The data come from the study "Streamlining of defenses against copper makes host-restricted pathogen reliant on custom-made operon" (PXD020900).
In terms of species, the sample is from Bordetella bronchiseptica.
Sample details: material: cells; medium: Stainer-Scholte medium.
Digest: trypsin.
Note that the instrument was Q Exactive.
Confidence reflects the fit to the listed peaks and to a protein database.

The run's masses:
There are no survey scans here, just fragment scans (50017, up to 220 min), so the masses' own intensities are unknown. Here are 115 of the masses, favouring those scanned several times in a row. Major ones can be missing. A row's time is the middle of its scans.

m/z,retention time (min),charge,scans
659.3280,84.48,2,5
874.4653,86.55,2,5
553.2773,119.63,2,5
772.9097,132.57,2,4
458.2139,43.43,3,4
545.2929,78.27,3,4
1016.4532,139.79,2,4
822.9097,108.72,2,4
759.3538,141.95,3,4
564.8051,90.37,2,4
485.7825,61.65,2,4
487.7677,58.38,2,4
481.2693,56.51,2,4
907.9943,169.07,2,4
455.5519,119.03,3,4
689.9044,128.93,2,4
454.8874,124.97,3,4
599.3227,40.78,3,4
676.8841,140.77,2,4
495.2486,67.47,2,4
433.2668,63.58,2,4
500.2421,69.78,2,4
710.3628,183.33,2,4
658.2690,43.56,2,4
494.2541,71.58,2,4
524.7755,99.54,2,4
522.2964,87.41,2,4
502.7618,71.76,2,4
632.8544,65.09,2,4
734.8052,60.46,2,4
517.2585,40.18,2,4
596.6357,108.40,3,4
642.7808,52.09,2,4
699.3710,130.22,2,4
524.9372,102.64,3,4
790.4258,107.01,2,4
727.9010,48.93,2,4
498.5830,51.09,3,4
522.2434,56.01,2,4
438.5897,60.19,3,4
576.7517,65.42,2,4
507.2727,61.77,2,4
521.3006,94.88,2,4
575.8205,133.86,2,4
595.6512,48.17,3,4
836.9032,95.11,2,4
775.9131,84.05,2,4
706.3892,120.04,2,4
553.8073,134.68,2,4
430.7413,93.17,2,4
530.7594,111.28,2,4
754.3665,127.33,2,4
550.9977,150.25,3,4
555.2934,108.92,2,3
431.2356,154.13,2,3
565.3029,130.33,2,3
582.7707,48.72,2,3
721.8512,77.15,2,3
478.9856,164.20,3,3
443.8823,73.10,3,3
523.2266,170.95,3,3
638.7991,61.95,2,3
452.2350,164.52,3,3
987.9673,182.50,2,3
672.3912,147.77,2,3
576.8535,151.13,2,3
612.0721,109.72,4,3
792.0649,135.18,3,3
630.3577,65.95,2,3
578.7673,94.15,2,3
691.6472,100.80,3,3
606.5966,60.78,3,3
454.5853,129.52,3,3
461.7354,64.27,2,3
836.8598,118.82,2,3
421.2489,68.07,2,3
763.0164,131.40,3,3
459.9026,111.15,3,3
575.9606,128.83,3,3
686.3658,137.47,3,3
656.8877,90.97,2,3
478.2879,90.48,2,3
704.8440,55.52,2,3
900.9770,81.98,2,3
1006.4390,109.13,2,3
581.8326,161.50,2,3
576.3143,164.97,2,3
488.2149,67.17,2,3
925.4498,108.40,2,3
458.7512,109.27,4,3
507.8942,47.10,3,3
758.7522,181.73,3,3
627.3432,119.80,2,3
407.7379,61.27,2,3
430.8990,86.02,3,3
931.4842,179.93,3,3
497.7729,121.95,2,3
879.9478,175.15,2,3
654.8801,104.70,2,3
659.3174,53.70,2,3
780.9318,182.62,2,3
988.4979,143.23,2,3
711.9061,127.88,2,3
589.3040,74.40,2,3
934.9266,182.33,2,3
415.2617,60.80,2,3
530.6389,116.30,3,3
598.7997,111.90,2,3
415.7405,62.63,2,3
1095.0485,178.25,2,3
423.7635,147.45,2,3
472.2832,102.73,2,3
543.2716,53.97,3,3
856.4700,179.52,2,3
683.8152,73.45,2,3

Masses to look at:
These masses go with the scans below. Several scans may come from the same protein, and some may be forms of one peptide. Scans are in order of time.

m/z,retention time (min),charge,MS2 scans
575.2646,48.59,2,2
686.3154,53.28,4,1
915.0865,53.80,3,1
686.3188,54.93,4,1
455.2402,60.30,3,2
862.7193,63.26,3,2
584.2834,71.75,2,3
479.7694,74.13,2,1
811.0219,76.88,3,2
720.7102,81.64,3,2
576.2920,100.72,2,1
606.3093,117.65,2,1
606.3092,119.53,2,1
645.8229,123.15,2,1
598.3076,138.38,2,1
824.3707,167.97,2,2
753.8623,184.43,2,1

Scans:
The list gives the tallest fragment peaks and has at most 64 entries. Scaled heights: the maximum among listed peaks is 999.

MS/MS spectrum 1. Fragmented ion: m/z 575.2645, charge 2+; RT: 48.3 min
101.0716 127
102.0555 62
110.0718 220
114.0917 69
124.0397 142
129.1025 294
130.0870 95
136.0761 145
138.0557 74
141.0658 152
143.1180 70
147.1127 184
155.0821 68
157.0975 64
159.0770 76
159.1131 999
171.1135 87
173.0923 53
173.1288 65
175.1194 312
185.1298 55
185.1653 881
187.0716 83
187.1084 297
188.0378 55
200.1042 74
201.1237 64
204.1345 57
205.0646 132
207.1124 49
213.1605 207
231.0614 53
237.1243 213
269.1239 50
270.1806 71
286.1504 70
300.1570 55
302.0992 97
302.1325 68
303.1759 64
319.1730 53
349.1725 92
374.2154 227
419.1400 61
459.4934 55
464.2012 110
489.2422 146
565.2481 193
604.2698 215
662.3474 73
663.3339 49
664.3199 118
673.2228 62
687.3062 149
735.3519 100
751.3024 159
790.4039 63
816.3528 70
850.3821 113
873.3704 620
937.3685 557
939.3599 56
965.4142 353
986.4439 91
Putative peptide: VLGEM(+15.99)DDAQR, 99%
From: Pseudouridine synthase (L490_3082, A0ABR4R904)
Labelled peaks: 175.1194 y1 +R, 303.1759 y2 +Q, 374.2154 y3 +A, 489.2422 y4 +D, 604.2698 y5 +D, 751.3024 y6 +M(+15.99), 937.3685 y8 +GE, 213.1605 b2 +VL, 270.1806 b3 +G, 286.1504 y2-NH3, 687.3062 y6-CH4SO, 816.3528 y7-CH4SO, 873.3704 y8-CH4SO, 185.1653 a2, 300.1570 internal LGE, 302.0992 internal DDA, 101.0716 immonium Q, 102.0555 immonium E
Probably co-isolated: SVDDAVTDSDK, 2+, precursor 576.26. Ions: 147.1127 y1, 187.1084 b2, 302.1325 b3, 349.1725 y3, 464.2012 y4, 565.2481 y5, 664.3199 y6, 735.3519 y7, 850.3821 y8

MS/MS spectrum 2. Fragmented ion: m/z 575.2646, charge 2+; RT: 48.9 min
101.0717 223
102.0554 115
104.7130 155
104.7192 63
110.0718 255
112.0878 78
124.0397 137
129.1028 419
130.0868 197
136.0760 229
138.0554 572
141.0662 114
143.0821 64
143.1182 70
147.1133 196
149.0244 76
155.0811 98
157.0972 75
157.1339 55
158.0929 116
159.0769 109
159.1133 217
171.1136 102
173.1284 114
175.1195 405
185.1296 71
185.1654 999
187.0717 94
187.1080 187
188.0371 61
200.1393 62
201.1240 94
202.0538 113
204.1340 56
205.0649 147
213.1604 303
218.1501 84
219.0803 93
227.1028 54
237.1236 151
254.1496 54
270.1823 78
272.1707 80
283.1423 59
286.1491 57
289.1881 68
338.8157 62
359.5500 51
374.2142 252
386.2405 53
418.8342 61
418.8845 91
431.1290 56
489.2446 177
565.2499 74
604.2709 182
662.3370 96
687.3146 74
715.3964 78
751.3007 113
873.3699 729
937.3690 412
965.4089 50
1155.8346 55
Same precursor as scan 1. Shared peaks include scan 1's b2, b3, y1, y3, y4, y5, y6 and y8.
Putative peptide: VLGEM(+15.99)DDAQR, 99%
From: Pseudouridine synthase (L490_3082, A0ABR4R904)
Labelled peaks: 175.1195 y1 +R, 374.2142 y3 +AQ, 489.2446 y4 +D, 604.2709 y5 +D, 751.3007 y6 +M(+15.99), 937.3690 y8 +GE, 213.1604 b2 +VL, 270.1823 b3 +G, 158.0929 y1-NH3, 286.1491 y2-NH3, 873.3699 y8-CH4SO, 185.1654 a2, 101.0717 immonium Q, 102.0554 immonium E, 112.0878 immonium R-NH3

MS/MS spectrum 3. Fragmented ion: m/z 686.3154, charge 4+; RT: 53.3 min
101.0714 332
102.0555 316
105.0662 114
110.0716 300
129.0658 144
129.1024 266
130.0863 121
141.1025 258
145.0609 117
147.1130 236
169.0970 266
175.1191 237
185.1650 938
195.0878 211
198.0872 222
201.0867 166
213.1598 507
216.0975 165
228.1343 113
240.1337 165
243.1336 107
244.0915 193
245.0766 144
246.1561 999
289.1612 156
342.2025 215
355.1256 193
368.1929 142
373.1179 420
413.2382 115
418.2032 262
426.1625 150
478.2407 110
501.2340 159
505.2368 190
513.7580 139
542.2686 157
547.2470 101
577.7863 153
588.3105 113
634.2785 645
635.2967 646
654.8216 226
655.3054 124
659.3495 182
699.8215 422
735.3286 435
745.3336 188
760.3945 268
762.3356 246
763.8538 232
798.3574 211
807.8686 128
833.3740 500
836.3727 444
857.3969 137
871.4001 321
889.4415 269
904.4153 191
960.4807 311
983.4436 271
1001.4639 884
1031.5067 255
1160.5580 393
Putative peptide: RRGDAAAAGEAGADEAGSQPAAQSEGDAR, 99%
From: Pseudouridine synthase (L490_3082, A0ABR4R904)
Labelled peaks: 175.1191 y1 +R, 246.1561 y2 +A, 418.2032 y4 +GD, 547.2470 y5 +E, 634.2785 y6 +S, 762.3356 y7 +Q, 833.3740 y8 +A, 904.4153 y9 +A, 1001.4639 y10 +P, 501.2340 y10^2+, 243.1336 b4^2+, 478.2407 b10^2+, 513.7580 b11^2+ +A, 542.2686 b12^2+ +G, 577.7863 b13^2+ +A, 635.2967 b14^2+ +D, 699.8215 b15^2+ +E, 763.8538 b17^2+ +AG, 871.4001 b19^2+ +SQ, 983.4436 y10-H2O, 798.3574 b18-H2O^2+, 129.0658 internal AG, 141.1025 internal PA-CO, 145.0609 internal GS, 169.0970 internal PA, 198.0872 internal SQ-H2O, 201.0867 internal EA, 216.0975 internal SQ, 240.1337 internal PAA, 244.0915 internal GDA, 245.0766 internal DE, 368.1929 internal QPAA, 101.0714 immonium Q, 102.0555 immonium E
Probably co-isolated: VIEAAETANQAQK, 2+, precursor 686.86. Ions: 147.1130 y1, 213.1598 b2, 342.2025 b3, 413.2382 b4, 588.3105 y5, 659.3495 y6, 760.3945 y7, 889.4415 y8, 960.4807 y9, 1031.5067 y10, 1160.5580 y11

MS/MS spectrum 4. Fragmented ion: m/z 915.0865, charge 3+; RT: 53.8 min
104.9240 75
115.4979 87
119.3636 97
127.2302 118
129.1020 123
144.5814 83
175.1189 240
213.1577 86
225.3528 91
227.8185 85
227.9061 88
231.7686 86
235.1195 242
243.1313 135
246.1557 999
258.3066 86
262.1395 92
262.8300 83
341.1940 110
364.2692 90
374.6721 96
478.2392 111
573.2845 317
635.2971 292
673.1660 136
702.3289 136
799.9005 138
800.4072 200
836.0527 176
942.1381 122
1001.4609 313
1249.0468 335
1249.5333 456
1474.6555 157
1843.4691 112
Putative peptide: RRGDAAAAGEAGADEAGSQPAAQSEGDAR as its M+1 isotope, 60%
From: Pseudouridine synthase (L490_3082, A0ABR4R904), if the peptide is right
Labelled peaks: 175.1189 y1 +R, 246.1557 y2 +A, 1001.4609 y10, 243.1313 b4^2+, 478.2392 b10^2+, 635.2971 b14^2+, 1249.0468 b27^2+

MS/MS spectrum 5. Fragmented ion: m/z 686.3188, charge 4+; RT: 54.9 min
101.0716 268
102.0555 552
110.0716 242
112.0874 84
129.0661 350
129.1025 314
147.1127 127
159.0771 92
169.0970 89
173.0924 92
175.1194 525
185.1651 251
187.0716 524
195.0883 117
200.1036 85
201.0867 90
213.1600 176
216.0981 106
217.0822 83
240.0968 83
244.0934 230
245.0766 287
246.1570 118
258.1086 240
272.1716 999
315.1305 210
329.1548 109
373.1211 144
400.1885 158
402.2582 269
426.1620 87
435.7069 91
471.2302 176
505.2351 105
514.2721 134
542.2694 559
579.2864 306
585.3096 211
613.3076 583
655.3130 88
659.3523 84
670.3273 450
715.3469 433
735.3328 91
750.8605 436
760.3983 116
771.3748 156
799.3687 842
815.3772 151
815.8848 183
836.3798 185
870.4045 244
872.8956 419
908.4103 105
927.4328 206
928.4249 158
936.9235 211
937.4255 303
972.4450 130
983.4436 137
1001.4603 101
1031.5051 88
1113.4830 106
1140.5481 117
Putative peptide: none found

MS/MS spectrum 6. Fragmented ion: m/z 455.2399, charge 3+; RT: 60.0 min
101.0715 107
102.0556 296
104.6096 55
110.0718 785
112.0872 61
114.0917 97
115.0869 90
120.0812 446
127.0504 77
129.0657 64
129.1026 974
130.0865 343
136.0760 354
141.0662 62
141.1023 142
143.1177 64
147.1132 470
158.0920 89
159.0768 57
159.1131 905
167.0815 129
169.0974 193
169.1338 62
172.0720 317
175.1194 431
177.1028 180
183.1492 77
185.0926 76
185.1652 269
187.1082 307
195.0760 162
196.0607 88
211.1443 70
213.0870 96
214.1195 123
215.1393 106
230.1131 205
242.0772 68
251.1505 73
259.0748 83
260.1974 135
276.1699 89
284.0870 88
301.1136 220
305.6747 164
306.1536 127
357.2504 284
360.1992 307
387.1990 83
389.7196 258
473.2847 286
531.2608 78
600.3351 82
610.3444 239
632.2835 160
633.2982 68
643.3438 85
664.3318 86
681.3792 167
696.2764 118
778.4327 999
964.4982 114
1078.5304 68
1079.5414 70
Putative peptide: VSVNGEPAHIGQR, 99%
From: Pseudouridine synthase (L490_3082, A0ABR4R904)
Labelled peaks: 175.1194 y1 +R, 360.1992 y3 +GQ, 473.2847 y4 +I, 610.3444 y5 +H, 305.6747 y5^2+, 681.3792 y6 +A, 778.4327 y7 +P, 389.7196 y7^2+, 964.4982 y9 +GE, 1078.5304 y10 +N, 187.1082 b2 +VS, 158.0920 y1-NH3, 531.2608 y10-NH3^2+, 169.0974 b2-H2O, 159.1131 a2, 172.0720 internal NG, 214.1195 internal VN, 251.1505 internal HI, 301.1136 internal NGE, 306.1536 internal PAH, 101.0715 immonium Q, 102.0556 immonium E, 110.0718 immonium H, 112.0872 immonium R-NH3, 1079.5414 y10 isotope

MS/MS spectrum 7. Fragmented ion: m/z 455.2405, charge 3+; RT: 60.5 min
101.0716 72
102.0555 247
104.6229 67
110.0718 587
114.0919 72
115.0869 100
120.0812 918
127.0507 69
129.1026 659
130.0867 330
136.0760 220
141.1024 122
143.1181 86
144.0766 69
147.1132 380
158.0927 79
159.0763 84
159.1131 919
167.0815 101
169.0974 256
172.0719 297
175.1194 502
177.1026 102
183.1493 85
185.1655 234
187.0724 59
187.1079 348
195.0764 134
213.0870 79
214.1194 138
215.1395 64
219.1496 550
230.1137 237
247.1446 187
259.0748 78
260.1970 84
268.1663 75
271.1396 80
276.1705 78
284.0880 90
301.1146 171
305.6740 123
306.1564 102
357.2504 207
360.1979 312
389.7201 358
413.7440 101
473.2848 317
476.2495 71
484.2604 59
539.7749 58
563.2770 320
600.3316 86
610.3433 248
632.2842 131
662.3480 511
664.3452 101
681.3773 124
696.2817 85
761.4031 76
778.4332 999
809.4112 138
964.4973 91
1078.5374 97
Same precursor as scan 6. Shared peaks include scan 6's y4, y5, y5^2+, y6, y7, y7^2+, y9 and y10.
Putative peptide: VSVNGEPAHIGQR, 99%
From: Pseudouridine synthase (L490_3082, A0ABR4R904)
Labelled peaks: 175.1194 y1 +R, 360.1979 y3 +GQ, 473.2848 y4 +I, 610.3433 y5 +H, 305.6740 y5^2+, 681.3773 y6 +A, 778.4332 y7 +P, 389.7201 y7^2+, 964.4973 y9 +GE, 1078.5374 y10 +N, 539.7749 y10^2+, 187.1079 b2 +VS, 158.0927 y1-NH3, 761.4031 y7-NH3, 169.0974 b2-H2O, 268.1663 b3-H2O, 159.1131 a2, 144.0766 internal NG-CO, 159.0763 internal GE-CO, 172.0719 internal NG, 187.0724 internal GE, 214.1194 internal VN, 271.1396 internal VNG, 301.1146 internal NGE, 306.1564 internal PAH, 101.0716 immonium Q, 102.0555 immonium E, 110.0718 immonium H

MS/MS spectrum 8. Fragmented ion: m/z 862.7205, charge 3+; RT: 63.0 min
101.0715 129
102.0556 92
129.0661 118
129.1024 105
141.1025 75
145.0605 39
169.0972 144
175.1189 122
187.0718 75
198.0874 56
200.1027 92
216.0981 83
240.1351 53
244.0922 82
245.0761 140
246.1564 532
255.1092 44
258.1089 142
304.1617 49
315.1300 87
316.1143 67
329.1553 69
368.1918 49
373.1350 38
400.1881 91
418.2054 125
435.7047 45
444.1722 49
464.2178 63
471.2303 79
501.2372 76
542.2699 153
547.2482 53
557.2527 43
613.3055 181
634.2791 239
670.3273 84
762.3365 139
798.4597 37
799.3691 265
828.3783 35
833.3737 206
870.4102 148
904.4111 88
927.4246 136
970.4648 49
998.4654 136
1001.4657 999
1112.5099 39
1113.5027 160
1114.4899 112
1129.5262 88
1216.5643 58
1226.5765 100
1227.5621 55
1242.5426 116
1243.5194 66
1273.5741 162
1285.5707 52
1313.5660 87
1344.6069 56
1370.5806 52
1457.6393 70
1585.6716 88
Against scan 3, this peptide measures about 156.09 Da lighter. Shared peaks include that scan's y4, y5, y6, y7, y8, y9, y10 and y10^2+. Shifted by that mass, divided by the ion's charge: scan 3's b11^2+ to 435.7047 (b10^2+ here), b12^2+ to 464.2178 (b11^2+ here), b14^2+ to 557.2527 (b13^2+ here).
Putative peptide: RGDAAAAGEAGADEAGSQPAAQSEGDAR, 99%
From: Pseudouridine synthase (L490_3082, A0ABR4R904)
Labelled peaks: 175.1189 y1 +R, 246.1564 y2 +A, 418.2054 y4 +GD, 547.2482 y5 +E, 634.2791 y6 +S, 762.3365 y7 +Q, 833.3737 y8 +A, 904.4111 y9 +A, 1001.4657 y10 +P, 501.2372 y10^2+, 1129.5262 y11 +Q, 1216.5643 y12 +S, 1273.5741 y13 +G, 1344.6069 y14 +A, 329.1553 b3 +RGD, 400.1881 b4 +A, 471.2303 b5 +A, 542.2699 b6 +A, 613.3055 b7 +A, 670.3273 b8 +G, 799.3691 b9 +E, 870.4102 b10 +A, 435.7047 b10^2+, 927.4246 b11 +G, 464.2178 b11^2+, 998.4654 b12 +A, 1113.5027 b13 +D, 557.2527 b13^2+, 1242.5426 b14 +E, 1313.5660 b15 +A, 1370.5806 b16 +G, 1457.6393 b17 +S, 1585.6716 b18 +Q, 1112.5099 y11-NH3, 970.4648 a12, 1285.5707 a15, 129.0661 internal AG, 141.1025 internal PA-CO, 145.0605 internal GS, 169.0972 internal PA, 187.0718 internal DA, 198.0874 internal SQ-H2O, 200.1027 internal AQ, 216.0981 internal SQ, 240.1351 internal PAA, 244.0922 internal GDA, 245.0761 internal DE, 258.1089 internal DAA, 315.1300 internal GDAA, 316.1143 internal ADE, 368.1918 internal QPAA, 373.1350 internal GADE, 101.0715 immonium Q, 102.0556 immonium E

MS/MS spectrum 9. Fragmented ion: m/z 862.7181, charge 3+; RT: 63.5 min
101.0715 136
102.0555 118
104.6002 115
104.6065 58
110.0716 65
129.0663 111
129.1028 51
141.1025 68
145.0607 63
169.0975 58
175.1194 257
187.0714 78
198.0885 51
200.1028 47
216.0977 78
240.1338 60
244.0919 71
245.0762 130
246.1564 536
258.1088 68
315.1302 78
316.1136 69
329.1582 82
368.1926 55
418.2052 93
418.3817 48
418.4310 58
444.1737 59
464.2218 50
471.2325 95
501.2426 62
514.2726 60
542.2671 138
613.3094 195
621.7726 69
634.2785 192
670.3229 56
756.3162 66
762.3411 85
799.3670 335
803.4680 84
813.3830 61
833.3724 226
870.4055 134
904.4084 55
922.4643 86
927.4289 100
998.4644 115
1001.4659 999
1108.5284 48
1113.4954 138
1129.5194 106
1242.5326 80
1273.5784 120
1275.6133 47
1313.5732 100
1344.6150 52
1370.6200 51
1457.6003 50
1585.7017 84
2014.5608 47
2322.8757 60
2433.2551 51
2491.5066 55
Same precursor as scan 8. Shared peaks include scan 8's y7, y8, y9, y10, y10^2+, y11, y13 and y14.
Putative peptide: RGDAAAAGEAGADEAGSQPAAQSEGDAR, 99%
From: Pseudouridine synthase (L490_3082, A0ABR4R904)
Labelled peaks: 175.1194 y1 +R, 246.1564 y2 +A, 418.2052 y4 +GD, 634.2785 y6 +SE, 762.3411 y7 +Q, 833.3724 y8 +A, 904.4084 y9 +A, 1001.4659 y10 +P, 501.2426 y10^2+, 1129.5194 y11 +Q, 1273.5784 y13 +GS, 1344.6150 y14 +A, 329.1582 b3 +RGD, 471.2325 b5 +AA, 542.2671 b6 +A, 613.3094 b7 +A, 670.3229 b8 +G, 799.3670 b9 +E, 870.4055 b10 +A, 927.4289 b11 +G, 464.2218 b11^2+, 998.4644 b12 +A, 1113.4954 b13 +D, 1242.5326 b14 +E, 621.7726 b14^2+, 1313.5732 b15 +A, 1585.7017 b18 +GSQ, 514.2726 a6, 129.0663 internal AG, 141.1025 internal PA-CO, 145.0607 internal GS, 169.0975 internal PA, 187.0714 internal DA, 198.0885 internal SQ-H2O, 200.1028 internal AQ, 216.0977 internal SQ, 240.1338 internal PAA, 244.0919 internal GDA, 245.0762 internal DE, 258.1088 internal DAA, 315.1302 internal GDAA, 316.1136 internal ADE, 368.1926 internal QPAA, 101.0715 immonium Q, 102.0555 immonium E

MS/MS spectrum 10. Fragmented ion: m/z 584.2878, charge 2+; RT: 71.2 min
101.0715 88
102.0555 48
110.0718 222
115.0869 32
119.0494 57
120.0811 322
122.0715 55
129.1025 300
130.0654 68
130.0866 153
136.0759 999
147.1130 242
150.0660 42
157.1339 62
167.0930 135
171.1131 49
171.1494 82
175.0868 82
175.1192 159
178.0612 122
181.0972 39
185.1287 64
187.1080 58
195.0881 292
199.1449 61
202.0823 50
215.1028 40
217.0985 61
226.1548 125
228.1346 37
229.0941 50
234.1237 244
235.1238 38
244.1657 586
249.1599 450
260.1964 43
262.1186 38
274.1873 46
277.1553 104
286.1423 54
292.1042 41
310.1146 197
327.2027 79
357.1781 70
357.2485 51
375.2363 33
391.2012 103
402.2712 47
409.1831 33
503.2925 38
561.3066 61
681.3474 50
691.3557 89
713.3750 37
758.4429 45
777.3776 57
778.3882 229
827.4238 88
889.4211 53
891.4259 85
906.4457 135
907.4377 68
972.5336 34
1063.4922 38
Putative peptide: YLNSEAVM(+15.99)PK, 99%
From: Pseudouridine synthase (L490_3082, A0ABR4R904)
Labelled peaks: 147.1130 y1 +K, 244.1657 y2 +P, 561.3066 y5 +AVM(+15.99), 891.4259 y8 +NSE, 277.1553 b2 +YL, 391.2012 b3 +N, 777.3776 b7, 129.1025 y1-H2O, 130.0866 y1-NH3, 226.1548 y2-H2O, 327.2027 y3-CH4SO, 827.4238 y8-CH4SO, 249.1599 a2, 102.0555 immonium E, 136.0759 immonium Y
Probably co-isolated: NFQSGMQTVR, 2+, precursor 584.28. Ions: 175.1192 y1, 262.1186 b2, 274.1873 y2, 375.2363 y3, 503.2925 y4, 691.3557 y6, 778.3882 y7, 906.4457 y8

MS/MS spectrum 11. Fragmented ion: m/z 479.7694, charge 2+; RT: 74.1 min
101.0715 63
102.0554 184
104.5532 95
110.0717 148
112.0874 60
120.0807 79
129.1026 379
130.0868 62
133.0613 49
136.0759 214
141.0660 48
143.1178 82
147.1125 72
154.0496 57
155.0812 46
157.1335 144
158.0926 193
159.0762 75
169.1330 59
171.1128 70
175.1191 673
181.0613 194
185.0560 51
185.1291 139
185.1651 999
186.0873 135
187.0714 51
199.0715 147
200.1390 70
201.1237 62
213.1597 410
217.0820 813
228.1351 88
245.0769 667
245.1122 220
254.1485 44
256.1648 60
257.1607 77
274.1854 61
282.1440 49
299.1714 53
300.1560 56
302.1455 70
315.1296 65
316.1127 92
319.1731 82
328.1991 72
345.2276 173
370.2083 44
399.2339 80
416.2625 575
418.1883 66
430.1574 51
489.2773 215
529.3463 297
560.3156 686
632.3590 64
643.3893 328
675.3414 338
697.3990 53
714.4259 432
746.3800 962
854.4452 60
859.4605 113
Putative peptide: VLADAGIGSR, 99%
From: Pseudouridine synthase (L490_3082, A0ABR4R904)
Labelled peaks: 175.1191 y1 +R, 319.1731 y3 +GS, 489.2773 y5 +GI, 560.3156 y6 +A, 675.3414 y7 +D, 746.3800 y8 +A, 859.4605 y9 +L, 213.1597 b2 +VL, 158.0926 y1-NH3, 302.1455 y3-NH3, 185.1651 a2, 228.1351 internal GIG, 299.1714 internal AGIG, 300.1560 internal LAD, 315.1296 internal ADAG, 112.0874 immonium R-NH3
Probably co-isolated: DEANIAAVR, 2+, precursor 479.75. Ions: 245.0769 b2, 274.1854 y2, 316.1127 b3, 345.2276 y3, 416.2625 y4, 430.1574 b4, 529.3463 y5, 643.3893 y6, 714.4259 y7

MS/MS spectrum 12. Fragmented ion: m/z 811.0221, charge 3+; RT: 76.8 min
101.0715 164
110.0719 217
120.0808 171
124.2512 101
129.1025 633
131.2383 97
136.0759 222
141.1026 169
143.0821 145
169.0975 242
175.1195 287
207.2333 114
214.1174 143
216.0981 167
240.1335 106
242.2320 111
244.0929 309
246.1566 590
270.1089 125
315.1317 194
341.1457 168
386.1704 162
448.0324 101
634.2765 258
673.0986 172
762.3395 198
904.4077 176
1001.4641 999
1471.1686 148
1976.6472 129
Putative peptide: GDAAAAGEAGADEAGSQPAAQSEGDAR as its M+1 isotope, 90%
From: Pseudouridine synthase (L490_3082, A0ABR4R904)
Labelled peaks: 175.1195 y1 +R, 246.1566 y2 +A, 634.2765 y6, 762.3395 y7 +Q, 904.4077 y9 +AA, 1001.4641 y10 +P, 244.0929 b3 +GDA, 315.1317 b4 +A, 386.1704 b5 +A, 216.0981 a3, 141.1026 internal PA-CO, 143.0821 internal AA, 169.0975 internal PA, 214.1174 internal AAA, 240.1335 internal PAA, 101.0715 immonium Q

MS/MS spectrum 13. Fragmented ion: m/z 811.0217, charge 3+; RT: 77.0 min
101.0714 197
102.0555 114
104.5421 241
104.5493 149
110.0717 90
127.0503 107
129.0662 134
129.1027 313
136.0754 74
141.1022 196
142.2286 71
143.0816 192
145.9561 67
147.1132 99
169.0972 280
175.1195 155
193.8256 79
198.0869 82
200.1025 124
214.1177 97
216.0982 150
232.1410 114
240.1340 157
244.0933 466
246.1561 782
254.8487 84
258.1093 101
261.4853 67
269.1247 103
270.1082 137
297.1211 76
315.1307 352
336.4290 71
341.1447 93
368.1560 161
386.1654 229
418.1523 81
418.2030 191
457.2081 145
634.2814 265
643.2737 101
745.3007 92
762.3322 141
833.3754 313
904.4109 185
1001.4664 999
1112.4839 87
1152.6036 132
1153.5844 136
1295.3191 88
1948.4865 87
Putative peptide: GDAAAAGEAGADEAGSQPAAQSEGDAR as its M+1 isotope, 99%
From: Pseudouridine synthase (L490_3082, A0ABR4R904)
Labelled peaks: 175.1195 y1 +R, 246.1561 y2 +A, 418.2030 y4 +GD, 634.2814 y6 +SE, 762.3322 y7 +Q, 833.3754 y8 +A, 904.4109 y9 +A, 1001.4664 y10 +P, 244.0933 b3 +GDA, 315.1307 b4 +A, 386.1654 b5 +A, 457.2081 b6 +A, 643.2737 b8 +GE, 297.1211 b4-H2O, 368.1560 b5-H2O, 216.0982 a3, 129.0662 internal AG, 141.1022 internal PA-CO, 143.0816 internal AA, 169.0972 internal PA, 200.1025 internal AQ, 214.1177 internal AAA, 240.1340 internal PAA, 258.1093 internal DAA, 101.0714 immonium Q, 102.0555 immonium E

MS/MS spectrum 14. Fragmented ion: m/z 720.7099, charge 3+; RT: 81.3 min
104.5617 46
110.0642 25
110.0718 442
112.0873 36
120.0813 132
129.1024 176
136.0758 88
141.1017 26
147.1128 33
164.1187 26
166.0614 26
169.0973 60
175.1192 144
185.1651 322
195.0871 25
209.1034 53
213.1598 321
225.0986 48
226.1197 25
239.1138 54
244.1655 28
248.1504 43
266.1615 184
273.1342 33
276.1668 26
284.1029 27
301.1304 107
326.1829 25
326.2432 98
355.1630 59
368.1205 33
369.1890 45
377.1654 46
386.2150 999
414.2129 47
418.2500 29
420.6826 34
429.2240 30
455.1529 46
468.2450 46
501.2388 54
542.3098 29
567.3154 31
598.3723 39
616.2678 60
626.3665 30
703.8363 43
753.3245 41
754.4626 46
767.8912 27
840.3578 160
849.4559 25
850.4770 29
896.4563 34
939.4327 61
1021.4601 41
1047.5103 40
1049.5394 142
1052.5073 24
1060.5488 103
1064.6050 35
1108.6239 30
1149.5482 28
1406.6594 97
Putative peptide: VILYHKPAGEIVSHDDPGGR, 99%
From: Pseudouridine synthase (L490_3082, A0ABR4R904)
Labelled peaks: 175.1192 y1 +R, 386.2150 y4 +PGG, 501.2388 y5 +D, 616.2678 y6 +D, 753.3245 y7 +H, 377.1654 y7^2+, 840.3578 y8 +S, 420.6826 y8^2+, 939.4327 y9 +V, 1052.5073 y10 +I, 1406.6594 y14, 703.8363 y14^2+, 767.8912 y15^2+ +K, 213.1598 b2 +VI, 326.2432 b3 +L, 626.3665 b5 +YH, 754.4626 b6 +K, 1108.6239 b10, 369.1890 y4-NH3, 185.1651 a2, 598.3723 a5, 141.1017 internal PA-CO, 169.0973 internal PA, 225.0986 internal SH, 226.1197 internal PAG, 266.1615 internal HK, 273.1342 internal YH-CO, 301.1304 internal YH, 355.1630 internal PAGE, 368.1205 internal HDD, 414.2129 internal LYH, 429.2240 internal YHK, 455.1529 internal SHDD, 468.2450 internal PAGEI, 542.3098 internal LYHK, 567.3154 internal PAGEIV, 110.0718 immonium H, 112.0873 immonium R-NH3, 136.0758 immonium Y

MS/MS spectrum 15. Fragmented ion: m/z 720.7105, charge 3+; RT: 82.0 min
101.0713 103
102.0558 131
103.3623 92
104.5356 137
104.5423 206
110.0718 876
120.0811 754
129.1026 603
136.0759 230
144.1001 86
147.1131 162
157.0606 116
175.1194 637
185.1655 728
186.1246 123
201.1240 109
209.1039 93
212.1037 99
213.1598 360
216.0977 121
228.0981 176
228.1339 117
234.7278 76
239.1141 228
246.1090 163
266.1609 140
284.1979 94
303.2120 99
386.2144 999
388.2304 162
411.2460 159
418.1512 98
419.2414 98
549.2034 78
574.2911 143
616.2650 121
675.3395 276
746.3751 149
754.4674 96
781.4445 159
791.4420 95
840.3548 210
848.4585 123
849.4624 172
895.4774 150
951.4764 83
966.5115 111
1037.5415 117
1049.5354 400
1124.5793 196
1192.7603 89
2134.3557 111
The same precursor as scan 14. The peaks in common include scan 14's b2, b6, y1, y4, y6 and y8.
Putative peptide: VILYHKPAGEIVSHDDPGGR, 90%
From: Pseudouridine synthase (L490_3082, A0ABR4R904)
Labelled peaks: 175.1194 y1 +R, 386.2144 y4 +PGG, 616.2650 y6 +DD, 840.3548 y8 +SH, 213.1598 b2 +VI, 754.4674 b6, 185.1655 a2, 212.1037 internal PGG, 102.0558 immonium E, 110.0718 immonium H, 136.0759 immonium Y

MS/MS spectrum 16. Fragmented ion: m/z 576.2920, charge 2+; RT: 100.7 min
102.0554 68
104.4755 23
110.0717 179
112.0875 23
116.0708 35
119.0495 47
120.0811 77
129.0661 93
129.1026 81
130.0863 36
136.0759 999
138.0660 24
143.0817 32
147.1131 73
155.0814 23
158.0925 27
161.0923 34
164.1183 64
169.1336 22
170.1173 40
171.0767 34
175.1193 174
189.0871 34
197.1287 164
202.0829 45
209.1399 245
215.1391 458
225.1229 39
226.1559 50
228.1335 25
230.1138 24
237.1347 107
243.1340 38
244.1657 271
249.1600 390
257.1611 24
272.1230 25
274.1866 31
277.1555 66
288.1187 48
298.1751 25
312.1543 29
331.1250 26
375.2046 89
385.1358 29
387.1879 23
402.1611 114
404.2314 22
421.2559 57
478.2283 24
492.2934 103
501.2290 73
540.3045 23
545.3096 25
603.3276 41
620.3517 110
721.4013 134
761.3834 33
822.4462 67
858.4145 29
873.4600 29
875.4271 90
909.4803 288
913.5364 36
Relative to scan 10, the neutral mass is about 15.99 Da lighter. Recurring here: scan 10's b2, y1 and y2. Moved by the same mass: scan 10's y5 to 545.3096, y8 to 875.4271.
Putative peptide: YLNSEAVMPK, 99%
From: Pseudouridine synthase (L490_3082, A0ABR4R904)
Labelled peaks: 147.1131 y1 +K, 244.1657 y2 +P, 375.2046 y3 +M, 545.3096 y5 +AV, 761.3834 y7 +SE, 875.4271 y8 +N, 277.1555 b2 +YL, 478.2283 b4 +NS, 129.1026 y1-H2O, 130.0863 y1-NH3, 226.1559 y2-H2O, 249.1600 a2, 288.1187 internal SEA, 331.1250 internal NSE, 387.1879 internal SEAV, 402.1611 internal NSEA, 102.0554 immonium E, 136.0759 immonium Y
Probably co-isolated: EISTTQAFVR, 2+, precursor 576.31. Ions: 175.1193 y1, 243.1340 b2, 274.1866 y2, 421.2559 y3, 492.2934 y4, 620.3517 y5, 721.4013 y6, 822.4462 y7, 909.4803 y8

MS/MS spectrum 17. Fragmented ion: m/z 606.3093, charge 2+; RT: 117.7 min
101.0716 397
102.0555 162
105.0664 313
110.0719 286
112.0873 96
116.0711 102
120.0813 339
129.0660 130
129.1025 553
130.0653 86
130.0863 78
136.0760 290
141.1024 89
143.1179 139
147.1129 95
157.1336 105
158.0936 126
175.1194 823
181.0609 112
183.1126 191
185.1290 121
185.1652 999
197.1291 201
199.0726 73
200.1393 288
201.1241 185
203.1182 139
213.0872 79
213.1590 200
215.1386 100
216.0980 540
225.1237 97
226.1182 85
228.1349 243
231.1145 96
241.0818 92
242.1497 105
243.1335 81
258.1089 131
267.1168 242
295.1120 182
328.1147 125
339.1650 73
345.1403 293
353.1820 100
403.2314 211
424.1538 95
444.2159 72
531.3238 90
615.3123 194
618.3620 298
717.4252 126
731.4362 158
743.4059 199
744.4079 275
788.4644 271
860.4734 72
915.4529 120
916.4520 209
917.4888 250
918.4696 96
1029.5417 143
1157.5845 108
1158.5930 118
Putative peptide: M(+15.99)FEAVGVTVSR, 99%
From: Pseudouridine synthase (L490_3082, A0ABR4R904)
Labelled peaks: 175.1194 y1 +R, 618.3620 y6, 717.4252 y7 +V, 788.4644 y8 +A, 295.1120 b2 +M(+15.99)F, 424.1538 b3 +E, 158.0936 y1-NH3, 231.1145 b2-CH4SO, 267.1168 a2, 228.1349 internal AVG, 102.0555 immonium E, 112.0873 immonium R-NH3, 120.0813 immonium F

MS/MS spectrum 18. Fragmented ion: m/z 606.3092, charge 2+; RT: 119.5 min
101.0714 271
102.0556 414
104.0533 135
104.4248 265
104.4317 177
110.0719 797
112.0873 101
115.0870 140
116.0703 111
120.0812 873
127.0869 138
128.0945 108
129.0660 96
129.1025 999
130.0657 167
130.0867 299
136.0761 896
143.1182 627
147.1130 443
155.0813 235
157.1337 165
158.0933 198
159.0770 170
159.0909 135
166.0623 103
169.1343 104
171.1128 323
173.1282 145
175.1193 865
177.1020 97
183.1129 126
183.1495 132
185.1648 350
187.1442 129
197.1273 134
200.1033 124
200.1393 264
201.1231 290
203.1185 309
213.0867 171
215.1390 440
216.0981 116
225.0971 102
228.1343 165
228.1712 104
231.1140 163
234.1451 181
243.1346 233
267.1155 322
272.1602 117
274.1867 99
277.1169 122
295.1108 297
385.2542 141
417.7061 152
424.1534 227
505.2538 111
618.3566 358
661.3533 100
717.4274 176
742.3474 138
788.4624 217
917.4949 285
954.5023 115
Same precursor as scan 17, but 2 min later. Recurring here: that scan's b2, b3, y1, y6, y7 and y8.
Putative peptide: M(+15.99)FEAVGVTVSR, 98%
From: Pseudouridine synthase (L490_3082, A0ABR4R904)
Labelled peaks: 175.1193 y1 +R, 618.3566 y6, 717.4274 y7 +V, 788.4624 y8 +A, 295.1108 b2 +M(+15.99)F, 424.1534 b3 +E, 158.0933 y1-NH3, 231.1140 b2-CH4SO, 267.1155 a2, 228.1343 internal AVG, 102.0556 immonium E, 104.0533 immonium M, 112.0873 immonium R-NH3, 120.0812 immonium F

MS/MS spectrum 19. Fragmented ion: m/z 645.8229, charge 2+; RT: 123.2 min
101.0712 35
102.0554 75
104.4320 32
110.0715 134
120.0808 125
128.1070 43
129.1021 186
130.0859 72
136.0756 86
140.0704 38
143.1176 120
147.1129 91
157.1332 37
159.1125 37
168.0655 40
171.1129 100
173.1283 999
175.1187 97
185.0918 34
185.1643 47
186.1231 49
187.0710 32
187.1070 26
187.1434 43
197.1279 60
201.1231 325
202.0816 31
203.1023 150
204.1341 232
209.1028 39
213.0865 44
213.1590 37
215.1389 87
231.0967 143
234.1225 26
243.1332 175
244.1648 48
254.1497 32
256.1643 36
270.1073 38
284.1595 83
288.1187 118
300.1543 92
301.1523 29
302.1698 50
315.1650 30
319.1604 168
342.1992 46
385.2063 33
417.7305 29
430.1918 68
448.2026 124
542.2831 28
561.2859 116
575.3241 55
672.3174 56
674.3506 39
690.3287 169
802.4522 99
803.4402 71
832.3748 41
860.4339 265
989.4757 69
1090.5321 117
Putative peptide: SLTEGIELEDGK, 99%
From: Pseudouridine synthase (L490_3082, A0ABR4R904)
Labelled peaks: 147.1129 y1 +K, 204.1341 y2 +G, 319.1604 y3 +D, 448.2026 y4 +E, 561.2859 y5 +L, 690.3287 y6 +E, 860.4339 y8 +GI, 989.4757 y9 +E, 1090.5321 y10 +T, 201.1231 b2 +SL, 302.1698 b3 +T, 129.1021 y1-H2O, 130.0859 y1-NH3, 186.1231 y2-H2O, 187.1070 y2-NH3, 301.1523 y3-H2O, 430.1918 y4-H2O, 672.3174 y6-H2O, 284.1595 b3-H2O, 173.1283 a2, 143.1176 internal GI-CO, 171.1129 internal GI, 187.0710 internal EG, 187.1434 internal LT-CO, 197.1279 internal LT-H2O, 203.1023 internal TE-CO, 213.0865 internal TE-H2O, 215.1389 internal LT, 231.0967 internal TE, 243.1332 internal IE, 270.1073 internal TEG-H2O, 288.1187 internal TEG, 300.1543 internal EGI, 102.0554 immonium E

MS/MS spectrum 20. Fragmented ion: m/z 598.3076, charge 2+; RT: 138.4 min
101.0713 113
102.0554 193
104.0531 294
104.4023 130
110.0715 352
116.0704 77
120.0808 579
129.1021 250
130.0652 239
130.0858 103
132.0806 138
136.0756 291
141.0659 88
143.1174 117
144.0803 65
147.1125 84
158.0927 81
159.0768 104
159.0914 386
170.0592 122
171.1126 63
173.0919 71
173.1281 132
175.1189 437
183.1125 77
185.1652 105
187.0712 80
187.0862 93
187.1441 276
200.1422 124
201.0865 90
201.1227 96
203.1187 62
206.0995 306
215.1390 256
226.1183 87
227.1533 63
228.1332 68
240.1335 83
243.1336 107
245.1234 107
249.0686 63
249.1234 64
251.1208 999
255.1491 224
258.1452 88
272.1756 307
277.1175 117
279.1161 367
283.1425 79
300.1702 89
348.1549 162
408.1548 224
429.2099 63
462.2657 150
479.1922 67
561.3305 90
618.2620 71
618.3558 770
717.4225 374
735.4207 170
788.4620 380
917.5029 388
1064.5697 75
Relative to scan 18, this peptide measures about 16.00 Da lighter. Shared peaks include scan 18's y1, y6, y7 and y8. Moved by the same mass: that scan's b2 to 279.1161, b3 to 408.1548.
Putative peptide: MFEAVGVTVSR, 99%
From: Pseudouridine synthase (L490_3082, A0ABR4R904)
Labelled peaks: 175.1189 y1 +R, 462.2657 y4 +TVS, 561.3305 y5 +V, 618.3558 y6 +G, 717.4225 y7 +V, 788.4620 y8 +A, 917.5029 y9 +E, 1064.5697 y10 +F, 279.1161 b2 +MF, 408.1548 b3 +E, 479.1922 b4 +A, 158.0927 y1-NH3, 245.1234 y2-NH3, 251.1208 a2, 143.1174 internal AV-CO, 171.1126 internal AV, 173.0919 internal EA-CO, 173.1281 internal VT-CO, 183.1125 internal VT-H2O, 201.0865 internal EA, 201.1227 internal VT, 228.1332 internal AVG, 240.1335 internal GVT-H2O, 249.1234 internal FE-CO, 258.1452 internal GVT, 277.1175 internal FE, 348.1549 internal FEA, 102.0554 immonium E, 104.0531 immonium M, 120.0808 immonium F

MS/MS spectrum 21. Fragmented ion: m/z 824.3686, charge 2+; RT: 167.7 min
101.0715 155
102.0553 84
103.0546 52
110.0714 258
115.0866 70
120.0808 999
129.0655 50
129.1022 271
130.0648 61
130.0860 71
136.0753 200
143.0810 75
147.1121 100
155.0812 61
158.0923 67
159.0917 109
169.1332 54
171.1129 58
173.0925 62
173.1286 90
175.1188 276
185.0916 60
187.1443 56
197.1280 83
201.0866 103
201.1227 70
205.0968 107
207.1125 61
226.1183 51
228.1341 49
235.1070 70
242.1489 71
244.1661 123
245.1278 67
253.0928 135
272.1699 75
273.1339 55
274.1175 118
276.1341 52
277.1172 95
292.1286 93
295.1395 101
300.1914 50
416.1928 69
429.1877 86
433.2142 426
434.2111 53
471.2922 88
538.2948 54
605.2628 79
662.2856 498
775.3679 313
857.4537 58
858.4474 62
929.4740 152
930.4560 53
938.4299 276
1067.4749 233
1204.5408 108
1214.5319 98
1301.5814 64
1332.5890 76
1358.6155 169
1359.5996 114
Putative peptide: AAFGSFEYLGGDGSNR, 90%
From: Pseudouridine synthase (L490_3082, A0ABR4R904)
Labelled peaks: 175.1188 y1 +R, 433.2142 y4 +GSN, 605.2628 y6 +GD, 662.2856 y7 +G, 775.3679 y8 +L, 938.4299 y9 +Y, 1067.4749 y10 +E, 1214.5319 y11 +F, 1301.5814 y12 +S, 143.0810 b2 +AA, 1359.5996 b14, 158.0923 y1-NH3, 416.1928 b5-H2O, 115.0866 a2, 171.1129 internal LG, 205.0968 internal FG, 207.1125 internal SF-CO, 228.1341 internal LGG, 235.1070 internal SF, 274.1175 internal FGS-H2O, 276.1341 internal AFG, 277.1172 internal FE, 292.1286 internal FGS, 102.0553 immonium E, 120.0808 immonium F, 136.0753 immonium Y

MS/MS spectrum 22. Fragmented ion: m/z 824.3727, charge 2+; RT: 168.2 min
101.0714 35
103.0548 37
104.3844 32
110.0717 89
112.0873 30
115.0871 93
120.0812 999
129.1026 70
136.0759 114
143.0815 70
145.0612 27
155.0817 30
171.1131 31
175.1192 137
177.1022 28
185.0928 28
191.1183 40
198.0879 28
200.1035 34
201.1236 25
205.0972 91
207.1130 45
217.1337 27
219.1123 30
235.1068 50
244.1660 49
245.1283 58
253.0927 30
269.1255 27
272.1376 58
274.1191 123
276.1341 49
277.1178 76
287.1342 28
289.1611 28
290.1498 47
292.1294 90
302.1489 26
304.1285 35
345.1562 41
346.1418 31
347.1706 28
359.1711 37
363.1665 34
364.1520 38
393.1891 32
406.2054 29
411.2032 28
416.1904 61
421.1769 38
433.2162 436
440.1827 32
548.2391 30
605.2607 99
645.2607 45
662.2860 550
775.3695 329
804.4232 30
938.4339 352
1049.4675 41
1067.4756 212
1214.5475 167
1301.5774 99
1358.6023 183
Same precursor as scan 21. Shared peaks include scan 21's y4, y6, y7, y8, y9, y10, y11 and y12.
Putative peptide: AAFGSFEYLGGDGSNR, 99%
From: Pseudouridine synthase (L490_3082, A0ABR4R904)
Labelled peaks: 175.1192 y1 +R, 289.1611 y2 +N, 433.2162 y4 +GS, 548.2391 y5 +D, 605.2607 y6 +G, 662.2860 y7 +G, 775.3695 y8 +L, 938.4339 y9 +Y, 1067.4756 y10 +E, 1214.5475 y11 +F, 1301.5774 y12 +S, 1358.6023 y13 +G, 143.0815 b2 +AA, 290.1498 b3 +F, 347.1706 b4 +G, 359.1711 y3-NH3, 645.2607 y7-NH3, 1049.4675 y10-H2O, 272.1376 b3-H2O, 416.1904 b5-H2O, 115.0871 a2, 145.0612 internal GS, 171.1131 internal LG, 177.1022 internal FG-CO, 191.1183 internal AF-CO, 205.0972 internal FG, 207.1130 internal SF-CO, 219.1123 internal AF, 235.1068 internal SF, 274.1191 internal FGS-H2O, 276.1341 internal AFG, 277.1178 internal FE, 292.1294 internal FGS, 346.1418 internal SFE-H2O, 363.1665 internal AFGS, 364.1520 internal SFE, 440.1827 internal FEY, 112.0873 immonium R-NH3, 120.0812 immonium F, 136.0759 immonium Y

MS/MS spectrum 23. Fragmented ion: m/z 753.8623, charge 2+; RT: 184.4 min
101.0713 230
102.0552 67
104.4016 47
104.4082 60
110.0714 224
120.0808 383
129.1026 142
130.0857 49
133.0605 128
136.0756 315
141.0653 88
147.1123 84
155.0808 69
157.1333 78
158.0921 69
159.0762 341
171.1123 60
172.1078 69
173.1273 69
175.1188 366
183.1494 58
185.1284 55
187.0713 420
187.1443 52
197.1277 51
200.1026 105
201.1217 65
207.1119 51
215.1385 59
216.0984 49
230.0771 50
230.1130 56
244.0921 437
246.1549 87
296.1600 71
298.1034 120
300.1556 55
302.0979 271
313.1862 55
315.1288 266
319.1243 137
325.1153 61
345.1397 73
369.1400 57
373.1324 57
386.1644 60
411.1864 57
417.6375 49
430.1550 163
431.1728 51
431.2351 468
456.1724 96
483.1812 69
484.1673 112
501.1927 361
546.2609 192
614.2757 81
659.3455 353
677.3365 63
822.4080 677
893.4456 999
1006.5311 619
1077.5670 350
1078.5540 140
Putative peptide: DADQALAYLDNAAR, 99%
From: Pseudouridine synthase (L490_3082, A0ABR4R904)
Labelled peaks: 175.1188 y1 +R, 246.1549 y2 +A, 431.2351 y4 +NA, 546.2609 y5 +D, 659.3455 y6 +L, 822.4080 y7 +Y, 893.4456 y8 +A, 1006.5311 y9 +L, 1077.5670 y10 +A, 187.0713 b2 +DA, 302.0979 b3 +D, 430.1550 b4 +Q, 501.1927 b5 +A, 614.2757 b6 +L, 158.0921 y1-NH3, 483.1812 b5-H2O, 484.1673 b5-NH3, 159.0762 a2, 157.1333 internal AL-CO, 172.1078 internal QA-CO, 185.1284 internal AL, 200.1026 internal QA, 216.0984 internal DQ-CO, 230.0771 internal DN, 244.0921 internal DQ, 313.1862 internal QAL, 315.1288 internal ADQ, 386.1644 internal ADQA, 101.0713 immonium Q, 136.0756 immonium Y

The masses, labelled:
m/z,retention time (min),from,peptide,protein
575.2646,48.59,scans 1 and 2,VLGEM(+15.99)DDAQR,Pseudouridine synthase (A0ABR4R904)
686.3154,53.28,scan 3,RRGDAAAAGEAGADEAGSQPAAQSEGDAR,Pseudouridine synthase (A0ABR4R904)
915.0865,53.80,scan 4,RRGDAAAAGEAGADEAGSQPAAQSEGDAR as its M+1 isotope (uncertain),"Pseudouridine synthase (A0ABR4R904), if the peptide is right"
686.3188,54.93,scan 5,unassigned,-
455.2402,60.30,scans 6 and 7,VSVNGEPAHIGQR,Pseudouridine synthase (A0ABR4R904)
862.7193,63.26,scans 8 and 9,RGDAAAAGEAGADEAGSQPAAQSEGDAR,Pseudouridine synthase (A0ABR4R904)
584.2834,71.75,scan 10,YLNSEAVM(+15.99)PK,Pseudouridine synthase (A0ABR4R904)
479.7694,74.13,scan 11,VLADAGIGSR,Pseudouridine synthase (A0ABR4R904)
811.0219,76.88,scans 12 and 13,GDAAAAGEAGADEAGSQPAAQSEGDAR as its M+1 isotope,Pseudouridine synthase (A0ABR4R904)
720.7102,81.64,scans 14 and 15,VILYHKPAGEIVSHDDPGGR,Pseudouridine synthase (A0ABR4R904)
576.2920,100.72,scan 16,YLNSEAVMPK,Pseudouridine synthase (A0ABR4R904)
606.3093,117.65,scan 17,M(+15.99)FEAVGVTVSR,Pseudouridine synthase (A0ABR4R904)
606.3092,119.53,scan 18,M(+15.99)FEAVGVTVSR,Pseudouridine synthase (A0ABR4R904)
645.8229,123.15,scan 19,SLTEGIELEDGK,Pseudouridine synthase (A0ABR4R904)
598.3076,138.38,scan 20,MFEAVGVTVSR,Pseudouridine synthase (A0ABR4R904)
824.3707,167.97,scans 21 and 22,AAFGSFEYLGGDGSNR,Pseudouridine synthase (A0ABR4R904)
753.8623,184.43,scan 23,DADQALAYLDNAAR,Pseudouridine synthase (A0ABR4R904)

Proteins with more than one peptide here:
- Scans 1, 2, 3, 6, 7, 8, 9, 10, 11, 12, 13, 14, 15, 16, 17, 18, 19, 20, 21, 22 and 23: 12 peptides of Pseudouridine synthase (L490_3082, A0ABR4R904). These scans cover residues 49-77, 82-95, 103-112, 116-125, 137-149, 174-193, 249-258, 260-287 and 304-314 of its 482 residues. Scan 4 may belong here too.